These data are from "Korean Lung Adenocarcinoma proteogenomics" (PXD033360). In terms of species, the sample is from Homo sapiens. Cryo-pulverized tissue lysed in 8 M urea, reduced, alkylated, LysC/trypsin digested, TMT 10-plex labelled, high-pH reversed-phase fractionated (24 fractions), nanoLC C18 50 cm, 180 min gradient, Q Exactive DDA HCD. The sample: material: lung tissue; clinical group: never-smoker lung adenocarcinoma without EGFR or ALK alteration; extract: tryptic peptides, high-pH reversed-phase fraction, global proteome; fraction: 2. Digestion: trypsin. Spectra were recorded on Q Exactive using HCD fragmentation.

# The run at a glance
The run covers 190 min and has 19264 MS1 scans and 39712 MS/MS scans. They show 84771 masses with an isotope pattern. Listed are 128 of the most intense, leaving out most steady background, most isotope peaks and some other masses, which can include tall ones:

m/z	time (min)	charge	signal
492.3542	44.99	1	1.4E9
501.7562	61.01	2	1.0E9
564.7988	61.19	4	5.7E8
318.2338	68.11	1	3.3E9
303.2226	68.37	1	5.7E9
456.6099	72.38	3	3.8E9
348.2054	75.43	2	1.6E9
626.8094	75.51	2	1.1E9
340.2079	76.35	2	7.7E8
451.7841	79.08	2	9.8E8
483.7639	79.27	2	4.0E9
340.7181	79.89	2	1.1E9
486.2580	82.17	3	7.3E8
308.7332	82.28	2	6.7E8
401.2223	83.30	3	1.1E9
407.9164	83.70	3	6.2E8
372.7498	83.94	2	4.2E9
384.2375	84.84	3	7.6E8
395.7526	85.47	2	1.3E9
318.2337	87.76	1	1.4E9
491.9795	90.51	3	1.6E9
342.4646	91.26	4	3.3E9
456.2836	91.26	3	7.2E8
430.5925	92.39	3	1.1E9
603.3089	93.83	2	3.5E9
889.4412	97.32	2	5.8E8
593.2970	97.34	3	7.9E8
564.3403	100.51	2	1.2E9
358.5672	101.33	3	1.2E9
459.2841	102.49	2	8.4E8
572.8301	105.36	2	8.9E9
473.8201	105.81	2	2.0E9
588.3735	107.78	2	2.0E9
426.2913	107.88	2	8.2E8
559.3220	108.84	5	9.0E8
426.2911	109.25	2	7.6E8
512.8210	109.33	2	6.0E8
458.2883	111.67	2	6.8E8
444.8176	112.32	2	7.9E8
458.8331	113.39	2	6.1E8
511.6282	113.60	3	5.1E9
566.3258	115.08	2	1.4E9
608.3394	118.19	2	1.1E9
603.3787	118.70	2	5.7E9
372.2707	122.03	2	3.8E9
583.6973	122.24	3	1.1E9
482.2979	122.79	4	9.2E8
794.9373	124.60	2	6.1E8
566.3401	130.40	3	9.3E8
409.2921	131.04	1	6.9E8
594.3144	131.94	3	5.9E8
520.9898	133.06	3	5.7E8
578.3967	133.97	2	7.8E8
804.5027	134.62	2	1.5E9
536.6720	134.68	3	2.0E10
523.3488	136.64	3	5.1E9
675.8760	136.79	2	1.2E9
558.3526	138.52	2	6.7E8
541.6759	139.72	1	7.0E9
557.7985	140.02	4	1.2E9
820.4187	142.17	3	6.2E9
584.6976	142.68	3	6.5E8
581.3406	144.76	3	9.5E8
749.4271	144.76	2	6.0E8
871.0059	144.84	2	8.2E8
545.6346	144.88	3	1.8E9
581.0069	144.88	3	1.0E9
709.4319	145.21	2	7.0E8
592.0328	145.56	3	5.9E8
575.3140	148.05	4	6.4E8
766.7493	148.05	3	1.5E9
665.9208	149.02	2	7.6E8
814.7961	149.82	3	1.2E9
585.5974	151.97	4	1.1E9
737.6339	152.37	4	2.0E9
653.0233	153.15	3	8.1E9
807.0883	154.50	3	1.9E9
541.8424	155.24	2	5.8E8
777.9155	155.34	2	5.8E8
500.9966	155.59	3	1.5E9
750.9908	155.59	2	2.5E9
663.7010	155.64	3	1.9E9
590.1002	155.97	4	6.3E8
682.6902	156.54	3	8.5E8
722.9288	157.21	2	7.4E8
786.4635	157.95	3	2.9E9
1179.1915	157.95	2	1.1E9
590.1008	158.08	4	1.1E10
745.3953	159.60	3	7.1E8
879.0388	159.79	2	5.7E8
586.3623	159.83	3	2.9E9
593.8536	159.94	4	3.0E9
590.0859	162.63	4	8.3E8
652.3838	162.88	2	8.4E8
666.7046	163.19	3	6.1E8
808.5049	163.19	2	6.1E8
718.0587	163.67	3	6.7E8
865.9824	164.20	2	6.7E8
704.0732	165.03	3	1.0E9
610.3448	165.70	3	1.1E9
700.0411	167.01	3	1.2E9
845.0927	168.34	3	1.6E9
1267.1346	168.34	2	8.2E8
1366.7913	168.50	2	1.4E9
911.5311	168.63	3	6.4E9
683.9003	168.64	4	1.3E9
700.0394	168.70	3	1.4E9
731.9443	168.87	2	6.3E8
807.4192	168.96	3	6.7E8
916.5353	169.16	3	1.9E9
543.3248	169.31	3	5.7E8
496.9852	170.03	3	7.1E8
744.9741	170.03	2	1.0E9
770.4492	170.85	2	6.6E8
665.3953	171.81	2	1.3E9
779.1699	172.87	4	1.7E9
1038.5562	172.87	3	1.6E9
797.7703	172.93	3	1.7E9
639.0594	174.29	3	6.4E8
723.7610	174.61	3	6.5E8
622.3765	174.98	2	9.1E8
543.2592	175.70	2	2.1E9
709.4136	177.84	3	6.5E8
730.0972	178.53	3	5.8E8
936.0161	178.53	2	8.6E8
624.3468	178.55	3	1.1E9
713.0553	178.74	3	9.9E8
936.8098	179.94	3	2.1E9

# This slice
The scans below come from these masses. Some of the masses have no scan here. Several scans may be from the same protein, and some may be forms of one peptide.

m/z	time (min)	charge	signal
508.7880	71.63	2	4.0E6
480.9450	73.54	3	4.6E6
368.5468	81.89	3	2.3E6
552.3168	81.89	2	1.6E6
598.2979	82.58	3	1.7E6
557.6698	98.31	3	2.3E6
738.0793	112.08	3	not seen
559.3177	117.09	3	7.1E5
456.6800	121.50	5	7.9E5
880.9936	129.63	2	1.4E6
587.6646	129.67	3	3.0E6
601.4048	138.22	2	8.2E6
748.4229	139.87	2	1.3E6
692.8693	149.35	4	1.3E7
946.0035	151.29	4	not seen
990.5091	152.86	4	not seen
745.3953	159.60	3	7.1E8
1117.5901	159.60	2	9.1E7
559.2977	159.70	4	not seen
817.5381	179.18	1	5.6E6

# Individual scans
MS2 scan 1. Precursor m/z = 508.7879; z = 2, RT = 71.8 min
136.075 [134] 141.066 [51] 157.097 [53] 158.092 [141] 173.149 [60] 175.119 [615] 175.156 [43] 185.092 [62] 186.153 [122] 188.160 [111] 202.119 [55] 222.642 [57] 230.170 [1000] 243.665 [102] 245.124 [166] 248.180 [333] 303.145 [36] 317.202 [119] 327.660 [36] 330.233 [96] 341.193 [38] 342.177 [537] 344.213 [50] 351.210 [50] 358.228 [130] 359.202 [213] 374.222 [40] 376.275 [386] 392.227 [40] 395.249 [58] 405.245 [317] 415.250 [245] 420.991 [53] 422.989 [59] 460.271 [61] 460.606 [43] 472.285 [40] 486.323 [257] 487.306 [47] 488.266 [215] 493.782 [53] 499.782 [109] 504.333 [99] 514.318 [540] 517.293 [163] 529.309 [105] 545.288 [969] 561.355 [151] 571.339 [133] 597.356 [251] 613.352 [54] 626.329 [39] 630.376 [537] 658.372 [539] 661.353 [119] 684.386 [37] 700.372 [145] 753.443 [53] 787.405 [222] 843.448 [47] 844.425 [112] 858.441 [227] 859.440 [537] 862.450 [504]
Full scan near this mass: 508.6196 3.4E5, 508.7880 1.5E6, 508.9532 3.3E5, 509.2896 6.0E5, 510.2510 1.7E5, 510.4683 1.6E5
Fragment assignments: whole tag 230.170; b4 545.288; y1 175.119; b5 658.372; y3-NH3 342.177; a5 630.376; b3 488.266; y3 359.202; y2-NH3 245.124; a4 517.293; y7 700.372; y1-NH3 158.092; b1 317.202; p-H2O++ 499.782; y5 529.309; a3 460.271; b2 374.222; y4 472.285; y6-NH3 626.329; y3-H2O 341.193
Leading candidate: (tmt)-SGNGIPSR
P(correct): 99%
Protein: Ubiquitin conjugation factor E4 A (UBE4A, Q14139)

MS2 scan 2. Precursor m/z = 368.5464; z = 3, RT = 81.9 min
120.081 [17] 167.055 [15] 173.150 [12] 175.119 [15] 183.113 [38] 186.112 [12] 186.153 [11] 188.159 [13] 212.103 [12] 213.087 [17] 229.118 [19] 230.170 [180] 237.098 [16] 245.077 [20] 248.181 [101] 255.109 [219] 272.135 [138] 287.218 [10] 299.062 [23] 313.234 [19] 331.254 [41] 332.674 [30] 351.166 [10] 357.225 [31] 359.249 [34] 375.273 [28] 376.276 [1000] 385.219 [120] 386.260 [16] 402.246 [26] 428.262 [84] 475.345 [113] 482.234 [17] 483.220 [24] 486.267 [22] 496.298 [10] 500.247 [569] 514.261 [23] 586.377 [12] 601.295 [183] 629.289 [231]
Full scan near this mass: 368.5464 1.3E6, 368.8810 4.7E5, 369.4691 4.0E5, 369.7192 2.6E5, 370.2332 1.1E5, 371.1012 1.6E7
Fragment assignments: y1 376.276; b4 500.247; b5 629.289; b2-NH3 255.109; a5 601.295; whole tag 230.170; b2 272.135; b3 385.219; y2 475.345; y1-NH3 359.249; a3 357.225; b4-NH3 483.220; internal RLDE 514.261; internal DE 245.077; internal LD 229.118; b4-H2O 482.234; y3-H2O 586.377
Leading candidate: DRLDEVK(tmt)
P(correct): 99%
Protein: Apolipoprotein E (APOE, P02649)

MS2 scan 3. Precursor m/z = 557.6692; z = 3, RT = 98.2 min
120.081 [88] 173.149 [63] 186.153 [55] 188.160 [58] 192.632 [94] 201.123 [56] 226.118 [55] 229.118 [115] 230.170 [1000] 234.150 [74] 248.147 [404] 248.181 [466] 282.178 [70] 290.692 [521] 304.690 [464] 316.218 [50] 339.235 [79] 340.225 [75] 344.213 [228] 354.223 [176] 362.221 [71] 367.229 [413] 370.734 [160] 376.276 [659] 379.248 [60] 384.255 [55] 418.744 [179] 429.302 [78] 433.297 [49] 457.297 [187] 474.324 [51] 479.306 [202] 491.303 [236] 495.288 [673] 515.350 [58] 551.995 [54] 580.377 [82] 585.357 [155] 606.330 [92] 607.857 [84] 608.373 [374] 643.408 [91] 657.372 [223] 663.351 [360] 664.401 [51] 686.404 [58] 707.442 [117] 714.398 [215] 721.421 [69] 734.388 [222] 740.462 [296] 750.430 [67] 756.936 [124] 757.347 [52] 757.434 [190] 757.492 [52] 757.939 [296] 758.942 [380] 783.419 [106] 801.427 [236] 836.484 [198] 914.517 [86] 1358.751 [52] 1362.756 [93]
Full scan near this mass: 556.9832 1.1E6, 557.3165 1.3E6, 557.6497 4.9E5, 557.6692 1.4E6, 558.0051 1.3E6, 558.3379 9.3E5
Fragment assignments: whole tag 230.170; y1 376.276; y4-NH3 740.462; b5 801.427; b1 344.213; b4 714.398; y6++ 479.306; b2 457.297; y4-NH3++ 370.734; b3 585.357; b5-H2O 783.419; y3-NH3 643.408; b6 914.517; y8++ 607.857; a2 429.302; y4++ 379.248; y2-NH3 515.350; a4 686.404; p-NH3+++ 551.995; y4 757.492; y9++ 664.401; a1 316.218
Leading candidate: (tmt)-NIQESLPQRK(tmt)
P(correct): 99%
Protein: Guanylate cyclase soluble subunit alpha-1 (GUCY1A1, Q02108)

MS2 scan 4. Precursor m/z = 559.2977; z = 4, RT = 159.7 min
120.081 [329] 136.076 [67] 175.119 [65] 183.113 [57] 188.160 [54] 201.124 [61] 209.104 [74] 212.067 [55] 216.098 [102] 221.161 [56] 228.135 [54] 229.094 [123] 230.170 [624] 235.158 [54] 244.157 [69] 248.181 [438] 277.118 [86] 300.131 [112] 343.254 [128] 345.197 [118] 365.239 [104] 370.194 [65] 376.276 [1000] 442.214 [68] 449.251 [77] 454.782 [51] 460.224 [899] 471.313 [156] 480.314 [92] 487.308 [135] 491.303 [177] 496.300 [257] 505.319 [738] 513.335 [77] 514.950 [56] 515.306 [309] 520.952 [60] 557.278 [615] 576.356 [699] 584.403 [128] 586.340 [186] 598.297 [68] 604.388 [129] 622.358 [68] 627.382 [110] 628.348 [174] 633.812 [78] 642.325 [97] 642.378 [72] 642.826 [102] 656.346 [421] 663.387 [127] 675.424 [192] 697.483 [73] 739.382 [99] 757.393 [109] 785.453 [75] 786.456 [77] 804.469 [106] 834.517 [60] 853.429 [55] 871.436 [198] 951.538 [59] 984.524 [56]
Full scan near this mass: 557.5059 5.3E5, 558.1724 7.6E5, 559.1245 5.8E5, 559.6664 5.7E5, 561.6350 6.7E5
Fragment assignments: y1 376.276; b2 460.224; y2 505.319; y3 576.356; whole tag 230.170; b3 557.278; b4 656.346; imm(F) 120.081; b6 871.436; y4 675.424; a4 628.348; y2-H2O 487.308; internal NN 229.094; b1 345.197; internal NNA 300.131; b5 757.393; y5 804.469; internal TN 216.098; internal FE 277.118; y5-H2O 786.456; y2-H2O++ 244.157; b2-H2O 442.214; internal VT 201.124; y6 951.538; internal VT-H2O 183.113; b7 984.524; b6-H2O 853.429; internal NL 228.135
Leading candidate: (tmt)-DDPVTNLNNAFEVAEK(tmt)
P(correct): 99%
Protein: Alpha-actinin-4 (ACTN4, O43707)

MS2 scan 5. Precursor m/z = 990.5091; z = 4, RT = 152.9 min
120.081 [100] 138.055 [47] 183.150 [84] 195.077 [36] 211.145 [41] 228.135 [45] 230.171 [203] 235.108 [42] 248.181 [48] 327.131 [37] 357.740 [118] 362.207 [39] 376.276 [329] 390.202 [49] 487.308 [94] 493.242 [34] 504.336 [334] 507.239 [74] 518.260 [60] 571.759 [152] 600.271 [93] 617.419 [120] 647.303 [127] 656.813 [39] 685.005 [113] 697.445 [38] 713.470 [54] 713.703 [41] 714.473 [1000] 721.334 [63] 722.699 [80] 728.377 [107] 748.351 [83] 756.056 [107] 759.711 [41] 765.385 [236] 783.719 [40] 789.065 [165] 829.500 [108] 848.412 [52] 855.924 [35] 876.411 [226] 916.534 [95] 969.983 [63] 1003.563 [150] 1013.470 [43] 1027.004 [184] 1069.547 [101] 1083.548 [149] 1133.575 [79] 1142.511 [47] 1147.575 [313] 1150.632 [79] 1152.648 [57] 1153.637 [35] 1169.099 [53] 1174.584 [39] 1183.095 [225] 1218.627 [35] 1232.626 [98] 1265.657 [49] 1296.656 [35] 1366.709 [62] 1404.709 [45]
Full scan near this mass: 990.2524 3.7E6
Fragment assignments: y4 714.473; y2 504.336; y1 376.276; b18++ 1147.575; b18+++ 765.385; b6 876.411; b19++ 1183.095; whole tag 230.171; b16++ 1027.004; b19+++ 789.065; b8++ 571.759; y7 1003.563; b17++ 1083.548; b4 647.303; y3 617.419; y4++ 357.740; b16+++ 685.005; y5 829.500; imm(F) 120.081; b20++ 1232.626; y6 916.534; y2-NH3 487.308; b9++ 600.271; internal PL-CO 183.150; b5 748.351; b17+++ 722.699; y8 1150.632; b7++ 507.239; b11++ 721.334; b15++ 969.983; y10 1366.709; b3 518.260; a6 848.412; y9 1265.657; b1 390.202; b8 1142.511; internal NL 228.135; b7 1013.470; internal FS 235.108; internal PL 211.145; b10++ 656.813; a1 362.207; b19-NH3++ 1174.584; y4-NH3 697.445; b21++ 1296.656; b13++ 855.924
Leading candidate: (tmt)-C(cam)GAETQHEGLELRVENLQAVQTDFSSDPLQK(tmt) as its M+1 isotope
P(correct): 99%
Protein: Guanine nucleotide-exchange factor SEC12 (PREB, Q9HCU5)

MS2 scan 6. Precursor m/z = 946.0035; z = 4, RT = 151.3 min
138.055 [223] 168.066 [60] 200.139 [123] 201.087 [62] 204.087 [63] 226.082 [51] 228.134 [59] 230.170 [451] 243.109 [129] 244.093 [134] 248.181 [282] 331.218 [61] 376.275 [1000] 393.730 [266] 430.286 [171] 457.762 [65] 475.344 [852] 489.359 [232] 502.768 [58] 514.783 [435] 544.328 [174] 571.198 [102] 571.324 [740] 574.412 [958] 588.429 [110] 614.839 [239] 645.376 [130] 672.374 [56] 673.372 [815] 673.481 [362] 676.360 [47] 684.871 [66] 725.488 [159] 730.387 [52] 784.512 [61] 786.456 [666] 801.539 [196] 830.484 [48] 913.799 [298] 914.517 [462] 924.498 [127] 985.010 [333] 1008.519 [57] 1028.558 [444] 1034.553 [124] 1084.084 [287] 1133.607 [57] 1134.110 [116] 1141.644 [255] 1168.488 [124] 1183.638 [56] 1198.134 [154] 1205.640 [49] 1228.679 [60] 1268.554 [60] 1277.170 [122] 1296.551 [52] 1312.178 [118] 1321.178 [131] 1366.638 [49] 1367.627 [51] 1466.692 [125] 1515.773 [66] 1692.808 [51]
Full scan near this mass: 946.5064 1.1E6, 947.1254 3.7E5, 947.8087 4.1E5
Fragment assignments: y1 376.275; y3 574.412; y2 475.344; b4 673.372; y8-H2O++ 571.324; b5 786.456; b6 914.517; whole tag 230.170; b7 1028.558; y4 673.481; y15++ 985.010; y17++ 1084.084; b8 1141.644; y5 801.539; b3 544.328; b2 430.286; y19++ 1198.134; internal NE 244.093; a4 645.376; internal QN 243.109; y16++ 1034.553; internal NL-CO 200.139; y21++ 1277.170; y22-NH3++ 1312.178; y18++ M+1 1134.110; internal PDEND 571.198; b12 1515.773; internal AE 201.087; y5-NH3 784.512; b1 331.218; b9 1228.679; internal NL 228.134; y18++ 1133.607; internal NE-H2O 226.082; b20++ 1205.640
Leading candidate: (tmt)-TVNELQNLSSAEVVVPRDQTPDENDQVVVK(tmt)
P(correct): 99%
Protein: Insulin-like growth factor 2 mRNA-binding protein 3 (IGF2BP3, O00425)

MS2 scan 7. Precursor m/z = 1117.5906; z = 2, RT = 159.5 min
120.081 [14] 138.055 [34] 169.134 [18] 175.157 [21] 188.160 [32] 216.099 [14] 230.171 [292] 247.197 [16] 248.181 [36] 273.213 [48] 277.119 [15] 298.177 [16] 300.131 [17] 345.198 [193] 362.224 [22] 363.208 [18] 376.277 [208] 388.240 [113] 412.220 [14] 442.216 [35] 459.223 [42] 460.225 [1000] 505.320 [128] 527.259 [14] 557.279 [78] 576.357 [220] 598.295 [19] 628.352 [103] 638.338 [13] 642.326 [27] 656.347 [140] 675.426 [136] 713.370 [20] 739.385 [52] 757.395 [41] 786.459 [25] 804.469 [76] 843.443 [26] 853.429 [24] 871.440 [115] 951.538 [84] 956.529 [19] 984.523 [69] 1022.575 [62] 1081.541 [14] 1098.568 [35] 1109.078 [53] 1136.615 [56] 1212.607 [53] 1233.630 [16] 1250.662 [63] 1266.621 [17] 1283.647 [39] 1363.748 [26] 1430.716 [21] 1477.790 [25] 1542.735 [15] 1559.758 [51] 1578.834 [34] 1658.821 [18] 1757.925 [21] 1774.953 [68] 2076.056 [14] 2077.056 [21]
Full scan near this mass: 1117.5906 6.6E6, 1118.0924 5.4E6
Same neutral mass as scan 4, at another charge and at about the same time. Recurring here: that scan's b6, b7, y1, y2, y3, y4, y5 and y6.
Fragment assignments: b2 460.225; whole tag 230.171; y3 576.357; y1 376.277; b1 345.198; b4 656.347; y4 675.426; y2 505.320; b6 871.440; a4 628.352; y6 951.538; b3 557.279; y5 804.469; b7 984.523; y14 1774.953; y9 1250.662; y7 1022.575; y8 1136.615; p-NH3++ 1109.078; b9 1212.607; b12 1559.758; b5 757.395; b10 1283.647; b8 1098.568; b2-H2O 442.216; y12 1578.834; a6 843.443; y10 1363.748; y5-H2O 786.459; y11 1477.790; b6-H2O 853.429; b11 1430.716; y14-NH3 1757.925; a7 956.529; b13 1658.821; internal NNA 300.131; b10-NH3 1266.621; y9-NH3 1233.630; internal PVT 298.177; b12-NH3 1542.735; internal FE 277.119; imm(F) 120.081; b8-NH3 1081.541; internal PVTN 412.220; internal TN 216.099; b4-H2O 638.338
Leading candidate: (tmt)-DDPVTNLNNAFEVAEK(tmt)
P(correct): 99%
Protein: Alpha-actinin-4 (ACTN4, O43707)

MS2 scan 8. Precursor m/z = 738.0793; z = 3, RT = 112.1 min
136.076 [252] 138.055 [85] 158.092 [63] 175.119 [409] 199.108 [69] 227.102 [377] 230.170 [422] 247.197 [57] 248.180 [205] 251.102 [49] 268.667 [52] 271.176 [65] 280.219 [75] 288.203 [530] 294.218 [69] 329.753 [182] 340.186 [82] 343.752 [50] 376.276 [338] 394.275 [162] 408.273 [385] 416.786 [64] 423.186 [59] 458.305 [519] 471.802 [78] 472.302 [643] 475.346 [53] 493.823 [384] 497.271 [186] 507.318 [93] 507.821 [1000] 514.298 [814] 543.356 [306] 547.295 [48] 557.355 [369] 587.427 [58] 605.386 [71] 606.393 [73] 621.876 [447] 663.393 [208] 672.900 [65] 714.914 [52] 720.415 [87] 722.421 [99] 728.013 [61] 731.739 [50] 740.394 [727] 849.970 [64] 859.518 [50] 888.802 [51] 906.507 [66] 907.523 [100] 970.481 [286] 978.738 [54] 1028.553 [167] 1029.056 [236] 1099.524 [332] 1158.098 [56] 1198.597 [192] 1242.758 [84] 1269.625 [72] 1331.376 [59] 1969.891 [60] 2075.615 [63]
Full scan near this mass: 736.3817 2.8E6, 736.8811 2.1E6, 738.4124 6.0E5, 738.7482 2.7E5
Fragment assignments: b5++ 507.821; y4 514.298; y6 740.394; b4++ 472.302; y2 288.203; b7++ 621.876; whole tag 230.170; y1 175.119; b3++ 408.273; internal EP 227.102; b6++ 557.355; y9 1099.524; y8 970.481; b8-H2O++ 663.393; y10 1198.597; y4-NH3 497.271; internal PEL 340.186; y11 1269.625; b1++ 294.218; internal EP-CO 199.108; y2-NH3 271.176; b11++ 849.970; y1-NH3 158.092; b1 587.427; b2++ 343.752
Leading candidate: (tmt)-K(tmt)VEQAVETEPEPELR
P(correct): 99%
Protein: Apolipoprotein E (APOE, P02649)

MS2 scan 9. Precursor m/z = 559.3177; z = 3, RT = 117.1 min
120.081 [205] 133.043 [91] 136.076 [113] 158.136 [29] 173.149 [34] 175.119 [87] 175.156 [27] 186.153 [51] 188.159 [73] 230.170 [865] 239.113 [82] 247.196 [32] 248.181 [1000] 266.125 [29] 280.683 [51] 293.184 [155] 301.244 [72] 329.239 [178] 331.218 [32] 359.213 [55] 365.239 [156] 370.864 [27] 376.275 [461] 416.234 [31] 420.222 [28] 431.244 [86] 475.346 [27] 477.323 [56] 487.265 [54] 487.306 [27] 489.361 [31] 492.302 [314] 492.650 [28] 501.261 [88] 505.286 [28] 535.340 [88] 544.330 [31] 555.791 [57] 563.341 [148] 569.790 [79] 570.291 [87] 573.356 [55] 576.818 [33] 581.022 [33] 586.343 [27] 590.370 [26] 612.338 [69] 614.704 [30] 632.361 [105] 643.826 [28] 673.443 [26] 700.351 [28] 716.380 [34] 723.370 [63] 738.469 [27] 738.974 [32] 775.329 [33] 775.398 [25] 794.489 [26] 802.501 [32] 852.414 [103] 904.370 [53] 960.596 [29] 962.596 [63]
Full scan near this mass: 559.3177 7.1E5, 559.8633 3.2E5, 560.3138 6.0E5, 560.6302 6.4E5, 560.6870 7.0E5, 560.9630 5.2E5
Fragment assignments: nothing assigned
Leading candidate: no confident match

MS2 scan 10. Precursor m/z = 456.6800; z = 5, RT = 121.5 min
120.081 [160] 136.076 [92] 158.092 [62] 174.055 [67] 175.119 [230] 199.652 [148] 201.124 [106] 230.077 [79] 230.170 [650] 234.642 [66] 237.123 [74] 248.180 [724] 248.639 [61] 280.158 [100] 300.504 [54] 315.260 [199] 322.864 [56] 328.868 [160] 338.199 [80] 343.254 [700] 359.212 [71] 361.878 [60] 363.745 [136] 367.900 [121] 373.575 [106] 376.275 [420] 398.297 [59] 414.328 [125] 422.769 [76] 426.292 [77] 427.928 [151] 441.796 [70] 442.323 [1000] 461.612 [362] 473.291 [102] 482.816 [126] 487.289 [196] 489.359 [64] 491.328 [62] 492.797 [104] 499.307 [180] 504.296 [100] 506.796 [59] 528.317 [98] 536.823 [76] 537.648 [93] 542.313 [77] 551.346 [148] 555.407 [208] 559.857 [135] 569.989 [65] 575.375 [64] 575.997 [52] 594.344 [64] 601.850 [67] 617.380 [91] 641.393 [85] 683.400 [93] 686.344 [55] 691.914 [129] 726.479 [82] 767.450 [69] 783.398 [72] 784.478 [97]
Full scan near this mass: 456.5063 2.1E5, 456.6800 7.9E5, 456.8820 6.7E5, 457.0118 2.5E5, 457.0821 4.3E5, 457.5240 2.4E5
Fragment assignments: b2 442.323; b1 343.254; whole tag 230.170; y9+++ 461.612; y1 175.119; b3 555.407; a1 315.260; y10+++ 499.307; y8+++ 427.928; y7-NH3++ 551.346; y4++ 363.745; y7++ 559.857; y9++ 691.914; y6-NH3++ 482.816; a2 414.328; y7+++ 373.575; b5 784.478; y9-NH3++ 683.400; y11+++ 537.648; imm(Y) 136.076; y8++ 641.393; y4 726.479; internal ND 230.077; y5++ 441.796; b5-NH3 767.450; y1-NH3 158.092; y6++ 491.328
Leading candidate: (tmt)-LVINDLTYHVRPPK(tmt)R
P(correct): 99%
Protein: Calcium uniporter protein, mitochondrial (MCU, Q8NE86)

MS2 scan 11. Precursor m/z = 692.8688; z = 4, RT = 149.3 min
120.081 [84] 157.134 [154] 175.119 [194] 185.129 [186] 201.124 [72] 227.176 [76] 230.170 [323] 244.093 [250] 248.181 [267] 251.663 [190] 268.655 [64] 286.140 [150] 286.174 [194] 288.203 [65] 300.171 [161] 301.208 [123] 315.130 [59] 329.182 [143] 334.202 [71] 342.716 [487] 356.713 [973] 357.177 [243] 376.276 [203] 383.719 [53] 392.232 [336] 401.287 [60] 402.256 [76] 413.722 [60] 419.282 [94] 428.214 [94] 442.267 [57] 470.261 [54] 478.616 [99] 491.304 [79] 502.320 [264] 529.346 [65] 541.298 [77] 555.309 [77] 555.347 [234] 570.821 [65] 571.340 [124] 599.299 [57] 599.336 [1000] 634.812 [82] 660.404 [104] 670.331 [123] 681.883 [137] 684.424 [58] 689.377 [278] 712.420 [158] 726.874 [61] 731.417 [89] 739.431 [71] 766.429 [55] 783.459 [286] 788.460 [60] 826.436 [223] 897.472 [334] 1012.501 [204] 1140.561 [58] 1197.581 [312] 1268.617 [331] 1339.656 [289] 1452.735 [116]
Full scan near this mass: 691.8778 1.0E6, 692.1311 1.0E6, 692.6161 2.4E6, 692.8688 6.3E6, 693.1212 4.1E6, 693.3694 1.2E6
Fragment assignments: b4-CH4SO 599.336; y7 897.472; y11 1268.617; whole tag 230.170; y10 1197.581; y12 1339.656; b6-CH4SO 783.459; y5 689.377; internal AGD 244.093; internal LAGD 357.177; y6 826.436; y8 1012.501; y1 175.119; b5-CH4SO 712.420; internal GDI 286.140; b1 301.208; y12++ 670.331; y13 1452.735; y11++ 634.812; b2 402.256; y4 529.346; y2 288.203; y13++ 726.874; y6++ 413.722; y3 401.287; internal QDA 315.130; y9 1140.561; y10++ 599.299
Leading candidate: (tmt)-ATM(ox)NLALAGDILAAGQDAHC(cam)QLLR
P(correct): 90%
Protein: Guanine nucleotide-exchange factor SEC12 (PREB, Q9HCU5)

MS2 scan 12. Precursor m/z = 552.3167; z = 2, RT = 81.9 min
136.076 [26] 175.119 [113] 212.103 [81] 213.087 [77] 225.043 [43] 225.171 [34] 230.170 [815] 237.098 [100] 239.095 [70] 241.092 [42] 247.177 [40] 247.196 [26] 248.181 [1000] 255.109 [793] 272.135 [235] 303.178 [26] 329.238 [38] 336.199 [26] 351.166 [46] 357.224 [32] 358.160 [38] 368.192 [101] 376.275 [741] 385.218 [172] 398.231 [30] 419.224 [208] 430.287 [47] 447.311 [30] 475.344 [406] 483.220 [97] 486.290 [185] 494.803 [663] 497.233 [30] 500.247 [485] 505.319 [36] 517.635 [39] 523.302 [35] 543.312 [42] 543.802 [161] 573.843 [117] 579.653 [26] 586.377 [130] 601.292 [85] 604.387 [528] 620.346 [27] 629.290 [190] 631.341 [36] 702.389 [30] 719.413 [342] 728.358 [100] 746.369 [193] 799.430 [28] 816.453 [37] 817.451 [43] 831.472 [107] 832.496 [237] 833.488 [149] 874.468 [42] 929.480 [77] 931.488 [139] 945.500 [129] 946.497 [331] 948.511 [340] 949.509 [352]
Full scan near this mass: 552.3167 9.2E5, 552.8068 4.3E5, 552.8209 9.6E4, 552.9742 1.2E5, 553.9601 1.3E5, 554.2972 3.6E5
The same neutral mass as scan 2, at another charge and at about the same time. The peaks in common include that scan's b2, b3, b4, b5, y1 and y2.
Fragment assignments: whole tag 230.170; b2-NH3 255.109; y1 376.275; y6++ 494.803; y3 604.387; b4 500.247; y2 475.344; y4 719.413; y5 832.496; b2 272.135; b5 629.290; y6-NH3++ 486.290; b3 385.218; p-NH3++ 543.802; y3-H2O 586.377; b3-NH3 368.192; b6 728.358; b4-NH3 483.220; a5 601.292; p-H2O++ 543.312; internal LDE 358.160; a3 357.224; y4-NH3 702.389
Leading candidate: DRLDEVK(tmt)
P(correct): 99%
Protein: Apolipoprotein E (APOE, P02649)

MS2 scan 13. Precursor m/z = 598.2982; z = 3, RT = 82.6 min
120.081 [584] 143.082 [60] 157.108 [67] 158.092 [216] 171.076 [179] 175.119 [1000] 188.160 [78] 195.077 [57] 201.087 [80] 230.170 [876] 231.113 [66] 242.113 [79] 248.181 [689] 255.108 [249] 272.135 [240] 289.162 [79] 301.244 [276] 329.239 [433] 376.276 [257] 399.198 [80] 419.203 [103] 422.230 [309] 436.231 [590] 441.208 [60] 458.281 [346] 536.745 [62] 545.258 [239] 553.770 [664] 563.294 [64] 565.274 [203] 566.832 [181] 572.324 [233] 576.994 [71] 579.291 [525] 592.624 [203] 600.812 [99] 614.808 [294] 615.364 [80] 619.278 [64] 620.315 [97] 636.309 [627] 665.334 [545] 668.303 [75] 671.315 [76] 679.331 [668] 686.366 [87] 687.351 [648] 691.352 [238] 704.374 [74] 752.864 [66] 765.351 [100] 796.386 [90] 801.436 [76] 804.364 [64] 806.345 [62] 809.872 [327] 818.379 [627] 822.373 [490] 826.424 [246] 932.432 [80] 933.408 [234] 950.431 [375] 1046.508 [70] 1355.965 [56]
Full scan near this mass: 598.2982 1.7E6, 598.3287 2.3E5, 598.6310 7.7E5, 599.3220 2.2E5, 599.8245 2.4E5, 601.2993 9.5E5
Fragment assignments: y1 175.119; whole tag 230.170; b10++ 679.331; y9++ 553.770; b4 687.351; y5 636.309; y3 436.231; imm(F) 120.081; b8++ 579.291; y7 822.373; b1 329.239; y8 950.431; b2 458.281; b5++ 422.230; b9++ 614.808; a1 301.244; b5-NH3 826.424; y2-NH3 272.135; y9-NH3++ 545.258; y8-NH3 933.408; b3 572.324; y1-NH3 158.092; y4 565.274; p-NH3+++ 592.624; y3-NH3 419.203; y6 765.351; internal EA 201.087; y2 289.162; y11++ 668.303; y1-H2O 157.108; b11++ 752.864; y7-H2O 804.364; y5-NH3 619.278
Leading candidate: (tmt)-VENDRQGEAEFNR
P(correct): 99%
Protein: Alpha-actinin-4 (ACTN4, O43707)

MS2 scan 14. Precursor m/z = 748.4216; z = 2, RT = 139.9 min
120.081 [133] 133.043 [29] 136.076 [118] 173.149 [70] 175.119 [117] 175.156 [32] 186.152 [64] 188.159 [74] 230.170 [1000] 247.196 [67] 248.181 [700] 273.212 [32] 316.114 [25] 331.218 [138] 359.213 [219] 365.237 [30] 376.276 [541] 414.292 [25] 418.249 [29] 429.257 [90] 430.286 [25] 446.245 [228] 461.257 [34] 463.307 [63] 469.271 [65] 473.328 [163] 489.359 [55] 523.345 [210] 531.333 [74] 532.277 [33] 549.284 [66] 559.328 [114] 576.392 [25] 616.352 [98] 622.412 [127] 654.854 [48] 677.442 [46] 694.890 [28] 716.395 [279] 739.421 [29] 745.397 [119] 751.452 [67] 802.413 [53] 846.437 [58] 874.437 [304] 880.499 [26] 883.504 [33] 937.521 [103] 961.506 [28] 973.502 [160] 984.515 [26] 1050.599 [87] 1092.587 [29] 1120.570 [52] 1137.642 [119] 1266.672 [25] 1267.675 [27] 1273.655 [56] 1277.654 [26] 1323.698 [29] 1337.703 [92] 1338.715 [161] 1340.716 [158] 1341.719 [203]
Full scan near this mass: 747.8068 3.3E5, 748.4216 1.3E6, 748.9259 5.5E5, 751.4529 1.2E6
Fragment assignments: whole tag 230.170; y1 376.276; b6 874.437; b2 446.245; b1 359.213; y2 523.345; b7 973.502; a1 331.218; imm(F) 120.081; y3 622.412; b5 745.397; y8 1137.642; b3 559.328; y6 937.521; b4 616.352; y7 1050.599; a3 531.333; y4 751.452; a6 846.437; b8 1120.570; p-H2O++ 739.421; a2 418.249; y5 880.499; internal GEE 316.114
Leading candidate: (tmt)-ESLGEEVFK(tmt)
P(correct): 99%
Protein: Guanylate cyclase soluble subunit alpha-1 (GUCY1A1, Q02108)

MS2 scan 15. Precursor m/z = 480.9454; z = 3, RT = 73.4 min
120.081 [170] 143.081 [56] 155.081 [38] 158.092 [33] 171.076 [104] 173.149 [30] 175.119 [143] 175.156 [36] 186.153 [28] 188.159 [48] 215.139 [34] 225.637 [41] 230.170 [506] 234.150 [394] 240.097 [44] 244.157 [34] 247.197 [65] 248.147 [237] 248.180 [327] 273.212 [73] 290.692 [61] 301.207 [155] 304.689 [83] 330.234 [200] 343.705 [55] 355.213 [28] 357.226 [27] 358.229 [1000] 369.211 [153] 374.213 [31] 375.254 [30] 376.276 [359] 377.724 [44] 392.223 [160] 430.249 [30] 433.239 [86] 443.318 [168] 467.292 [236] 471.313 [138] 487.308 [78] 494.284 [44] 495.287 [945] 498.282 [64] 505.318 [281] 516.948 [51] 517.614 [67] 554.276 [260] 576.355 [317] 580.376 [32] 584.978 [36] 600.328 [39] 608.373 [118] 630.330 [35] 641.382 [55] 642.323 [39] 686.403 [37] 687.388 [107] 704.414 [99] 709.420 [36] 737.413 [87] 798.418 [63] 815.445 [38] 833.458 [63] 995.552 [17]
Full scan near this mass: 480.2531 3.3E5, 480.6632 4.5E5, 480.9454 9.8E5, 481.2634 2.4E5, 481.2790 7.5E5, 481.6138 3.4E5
Fragment assignments: b1 358.229; b2 495.287; whole tag 230.170; y1 376.276; y3 576.355; y2 505.318; b2++ 248.147; a2 467.292; a1 330.234; b4++ 369.211; b3 608.373; y4-NH3 687.388; y4 704.414; b4 737.413; b5++ 433.239; b3++ 304.689; y2-H2O 487.308; y5 833.458; y4-H2O++ 343.705; y5-H2O 815.445; y4-H2O 686.403; a4 709.420; y2-H2O++ 244.157; a3 580.376
Leading candidate: (tmt)-QHLEQAEK(tmt)
P(correct): 99%
Protein: Alpha-actinin-4 (ACTN4, O43707)

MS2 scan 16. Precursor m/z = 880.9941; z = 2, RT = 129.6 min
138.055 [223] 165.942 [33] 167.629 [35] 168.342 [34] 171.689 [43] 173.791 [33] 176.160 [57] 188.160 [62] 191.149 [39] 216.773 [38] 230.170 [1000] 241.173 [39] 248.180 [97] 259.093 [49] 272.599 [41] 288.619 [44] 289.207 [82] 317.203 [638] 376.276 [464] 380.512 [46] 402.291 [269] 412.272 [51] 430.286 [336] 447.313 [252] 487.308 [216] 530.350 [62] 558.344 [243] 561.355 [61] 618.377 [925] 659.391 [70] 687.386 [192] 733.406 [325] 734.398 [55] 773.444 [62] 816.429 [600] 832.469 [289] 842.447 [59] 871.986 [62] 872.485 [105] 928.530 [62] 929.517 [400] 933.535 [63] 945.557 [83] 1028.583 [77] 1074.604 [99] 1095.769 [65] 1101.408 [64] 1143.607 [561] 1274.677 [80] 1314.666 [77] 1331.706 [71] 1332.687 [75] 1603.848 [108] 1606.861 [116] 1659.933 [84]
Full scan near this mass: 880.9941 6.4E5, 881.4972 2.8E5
Fragment assignments: whole tag 230.170; y4 618.377; b1 317.203; b6 816.429; b9 1143.607; y1 376.276; b7 929.517; b2 430.286; y5 733.406; y6 832.469; a2 402.291; y2 447.313; b4 558.344; b3 487.308; b5 687.386; p-NH3++ 872.485; y8 1074.604; y7 945.557; a1 289.207; y10 1274.677; b11 1314.666; b8 1028.583; y11 1331.706; a5 659.391; p-H2O++ 871.986; y7-NH3 928.530; a4 530.350; y3 561.355; b2-H2O 412.272; internal EE 259.093
Leading candidate: (tmt)-SIGAEEIVDGNAK(tmt)
P(correct): 99%
Protein: Alpha-actinin-4 (ACTN4, O43707)

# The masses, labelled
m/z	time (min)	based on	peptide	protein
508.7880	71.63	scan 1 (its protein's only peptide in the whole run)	(tmt)-SGNGIPSR	UBE4A (rests on one peptide)
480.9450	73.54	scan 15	(tmt)-QHLEQAEK(tmt)	ACTN4
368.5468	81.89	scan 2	DRLDEVK(tmt)	APOE
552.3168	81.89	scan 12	DRLDEVK(tmt)	APOE
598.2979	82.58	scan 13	(tmt)-VENDRQGEAEFNR	ACTN4
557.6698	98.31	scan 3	(tmt)-NIQESLPQRK(tmt)	GUCY1A1
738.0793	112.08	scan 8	(tmt)-K(tmt)VEQAVETEPEPELR	APOE
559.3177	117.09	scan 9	unknown	-
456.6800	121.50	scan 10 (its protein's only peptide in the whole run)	(tmt)-LVINDLTYHVRPPK(tmt)R	MCU (rests on one peptide)
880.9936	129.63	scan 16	(tmt)-SIGAEEIVDGNAK(tmt)	ACTN4
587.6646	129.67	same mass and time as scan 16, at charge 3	(tmt)-SIGAEEIVDGNAK(tmt)	ACTN4
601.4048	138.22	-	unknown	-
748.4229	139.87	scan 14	(tmt)-ESLGEEVFK(tmt)	GUCY1A1
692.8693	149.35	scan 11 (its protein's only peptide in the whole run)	(tmt)-ATM(ox)NLALAGDILAAGQDAHC(cam)QLLR	PREB (rests on one peptide)
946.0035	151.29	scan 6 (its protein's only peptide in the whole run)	(tmt)-TVNELQNLSSAEVVVPRDQTPDENDQVVVK(tmt)	IGF2BP3 (rests on one peptide)
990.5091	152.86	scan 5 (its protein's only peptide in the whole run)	(tmt)-C(cam)GAETQHEGLELRVENLQAVQTDFSSDPLQK(tmt) as its M+1 isotope	PREB (rests on one peptide)
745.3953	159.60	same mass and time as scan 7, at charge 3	(tmt)-DDPVTNLNNAFEVAEK(tmt)	ACTN4
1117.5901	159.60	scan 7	(tmt)-DDPVTNLNNAFEVAEK(tmt)	ACTN4
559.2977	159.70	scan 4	(tmt)-DDPVTNLNNAFEVAEK(tmt)	ACTN4
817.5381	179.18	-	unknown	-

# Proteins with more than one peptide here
- Scans 2, 8 and 12: 2 peptides of Apolipoprotein E (APOE, P02649). These scans cover residues 19-33 and 245-251 of its 317 residues.
- Scans 3 and 14: 2 peptides of Guanylate cyclase soluble subunit alpha-1 (GUCY1A1, Q02108). These scans cover residues 54-63 and 134-142 of its 690 residues.
- Scans 4, 7, 13, 15 and 16: 4 peptides of Alpha-actinin-4 (ACTN4, O43707). These scans cover residues 128-140, 218-233, 388-395 and 801-813 of its 911 residues.
- Scans 5 and 11: 2 peptides of Guanine nucleotide-exchange factor SEC12 (PREB, Q9HCU5). These scans cover residues 71-94 and 128-158 of its 417 residues.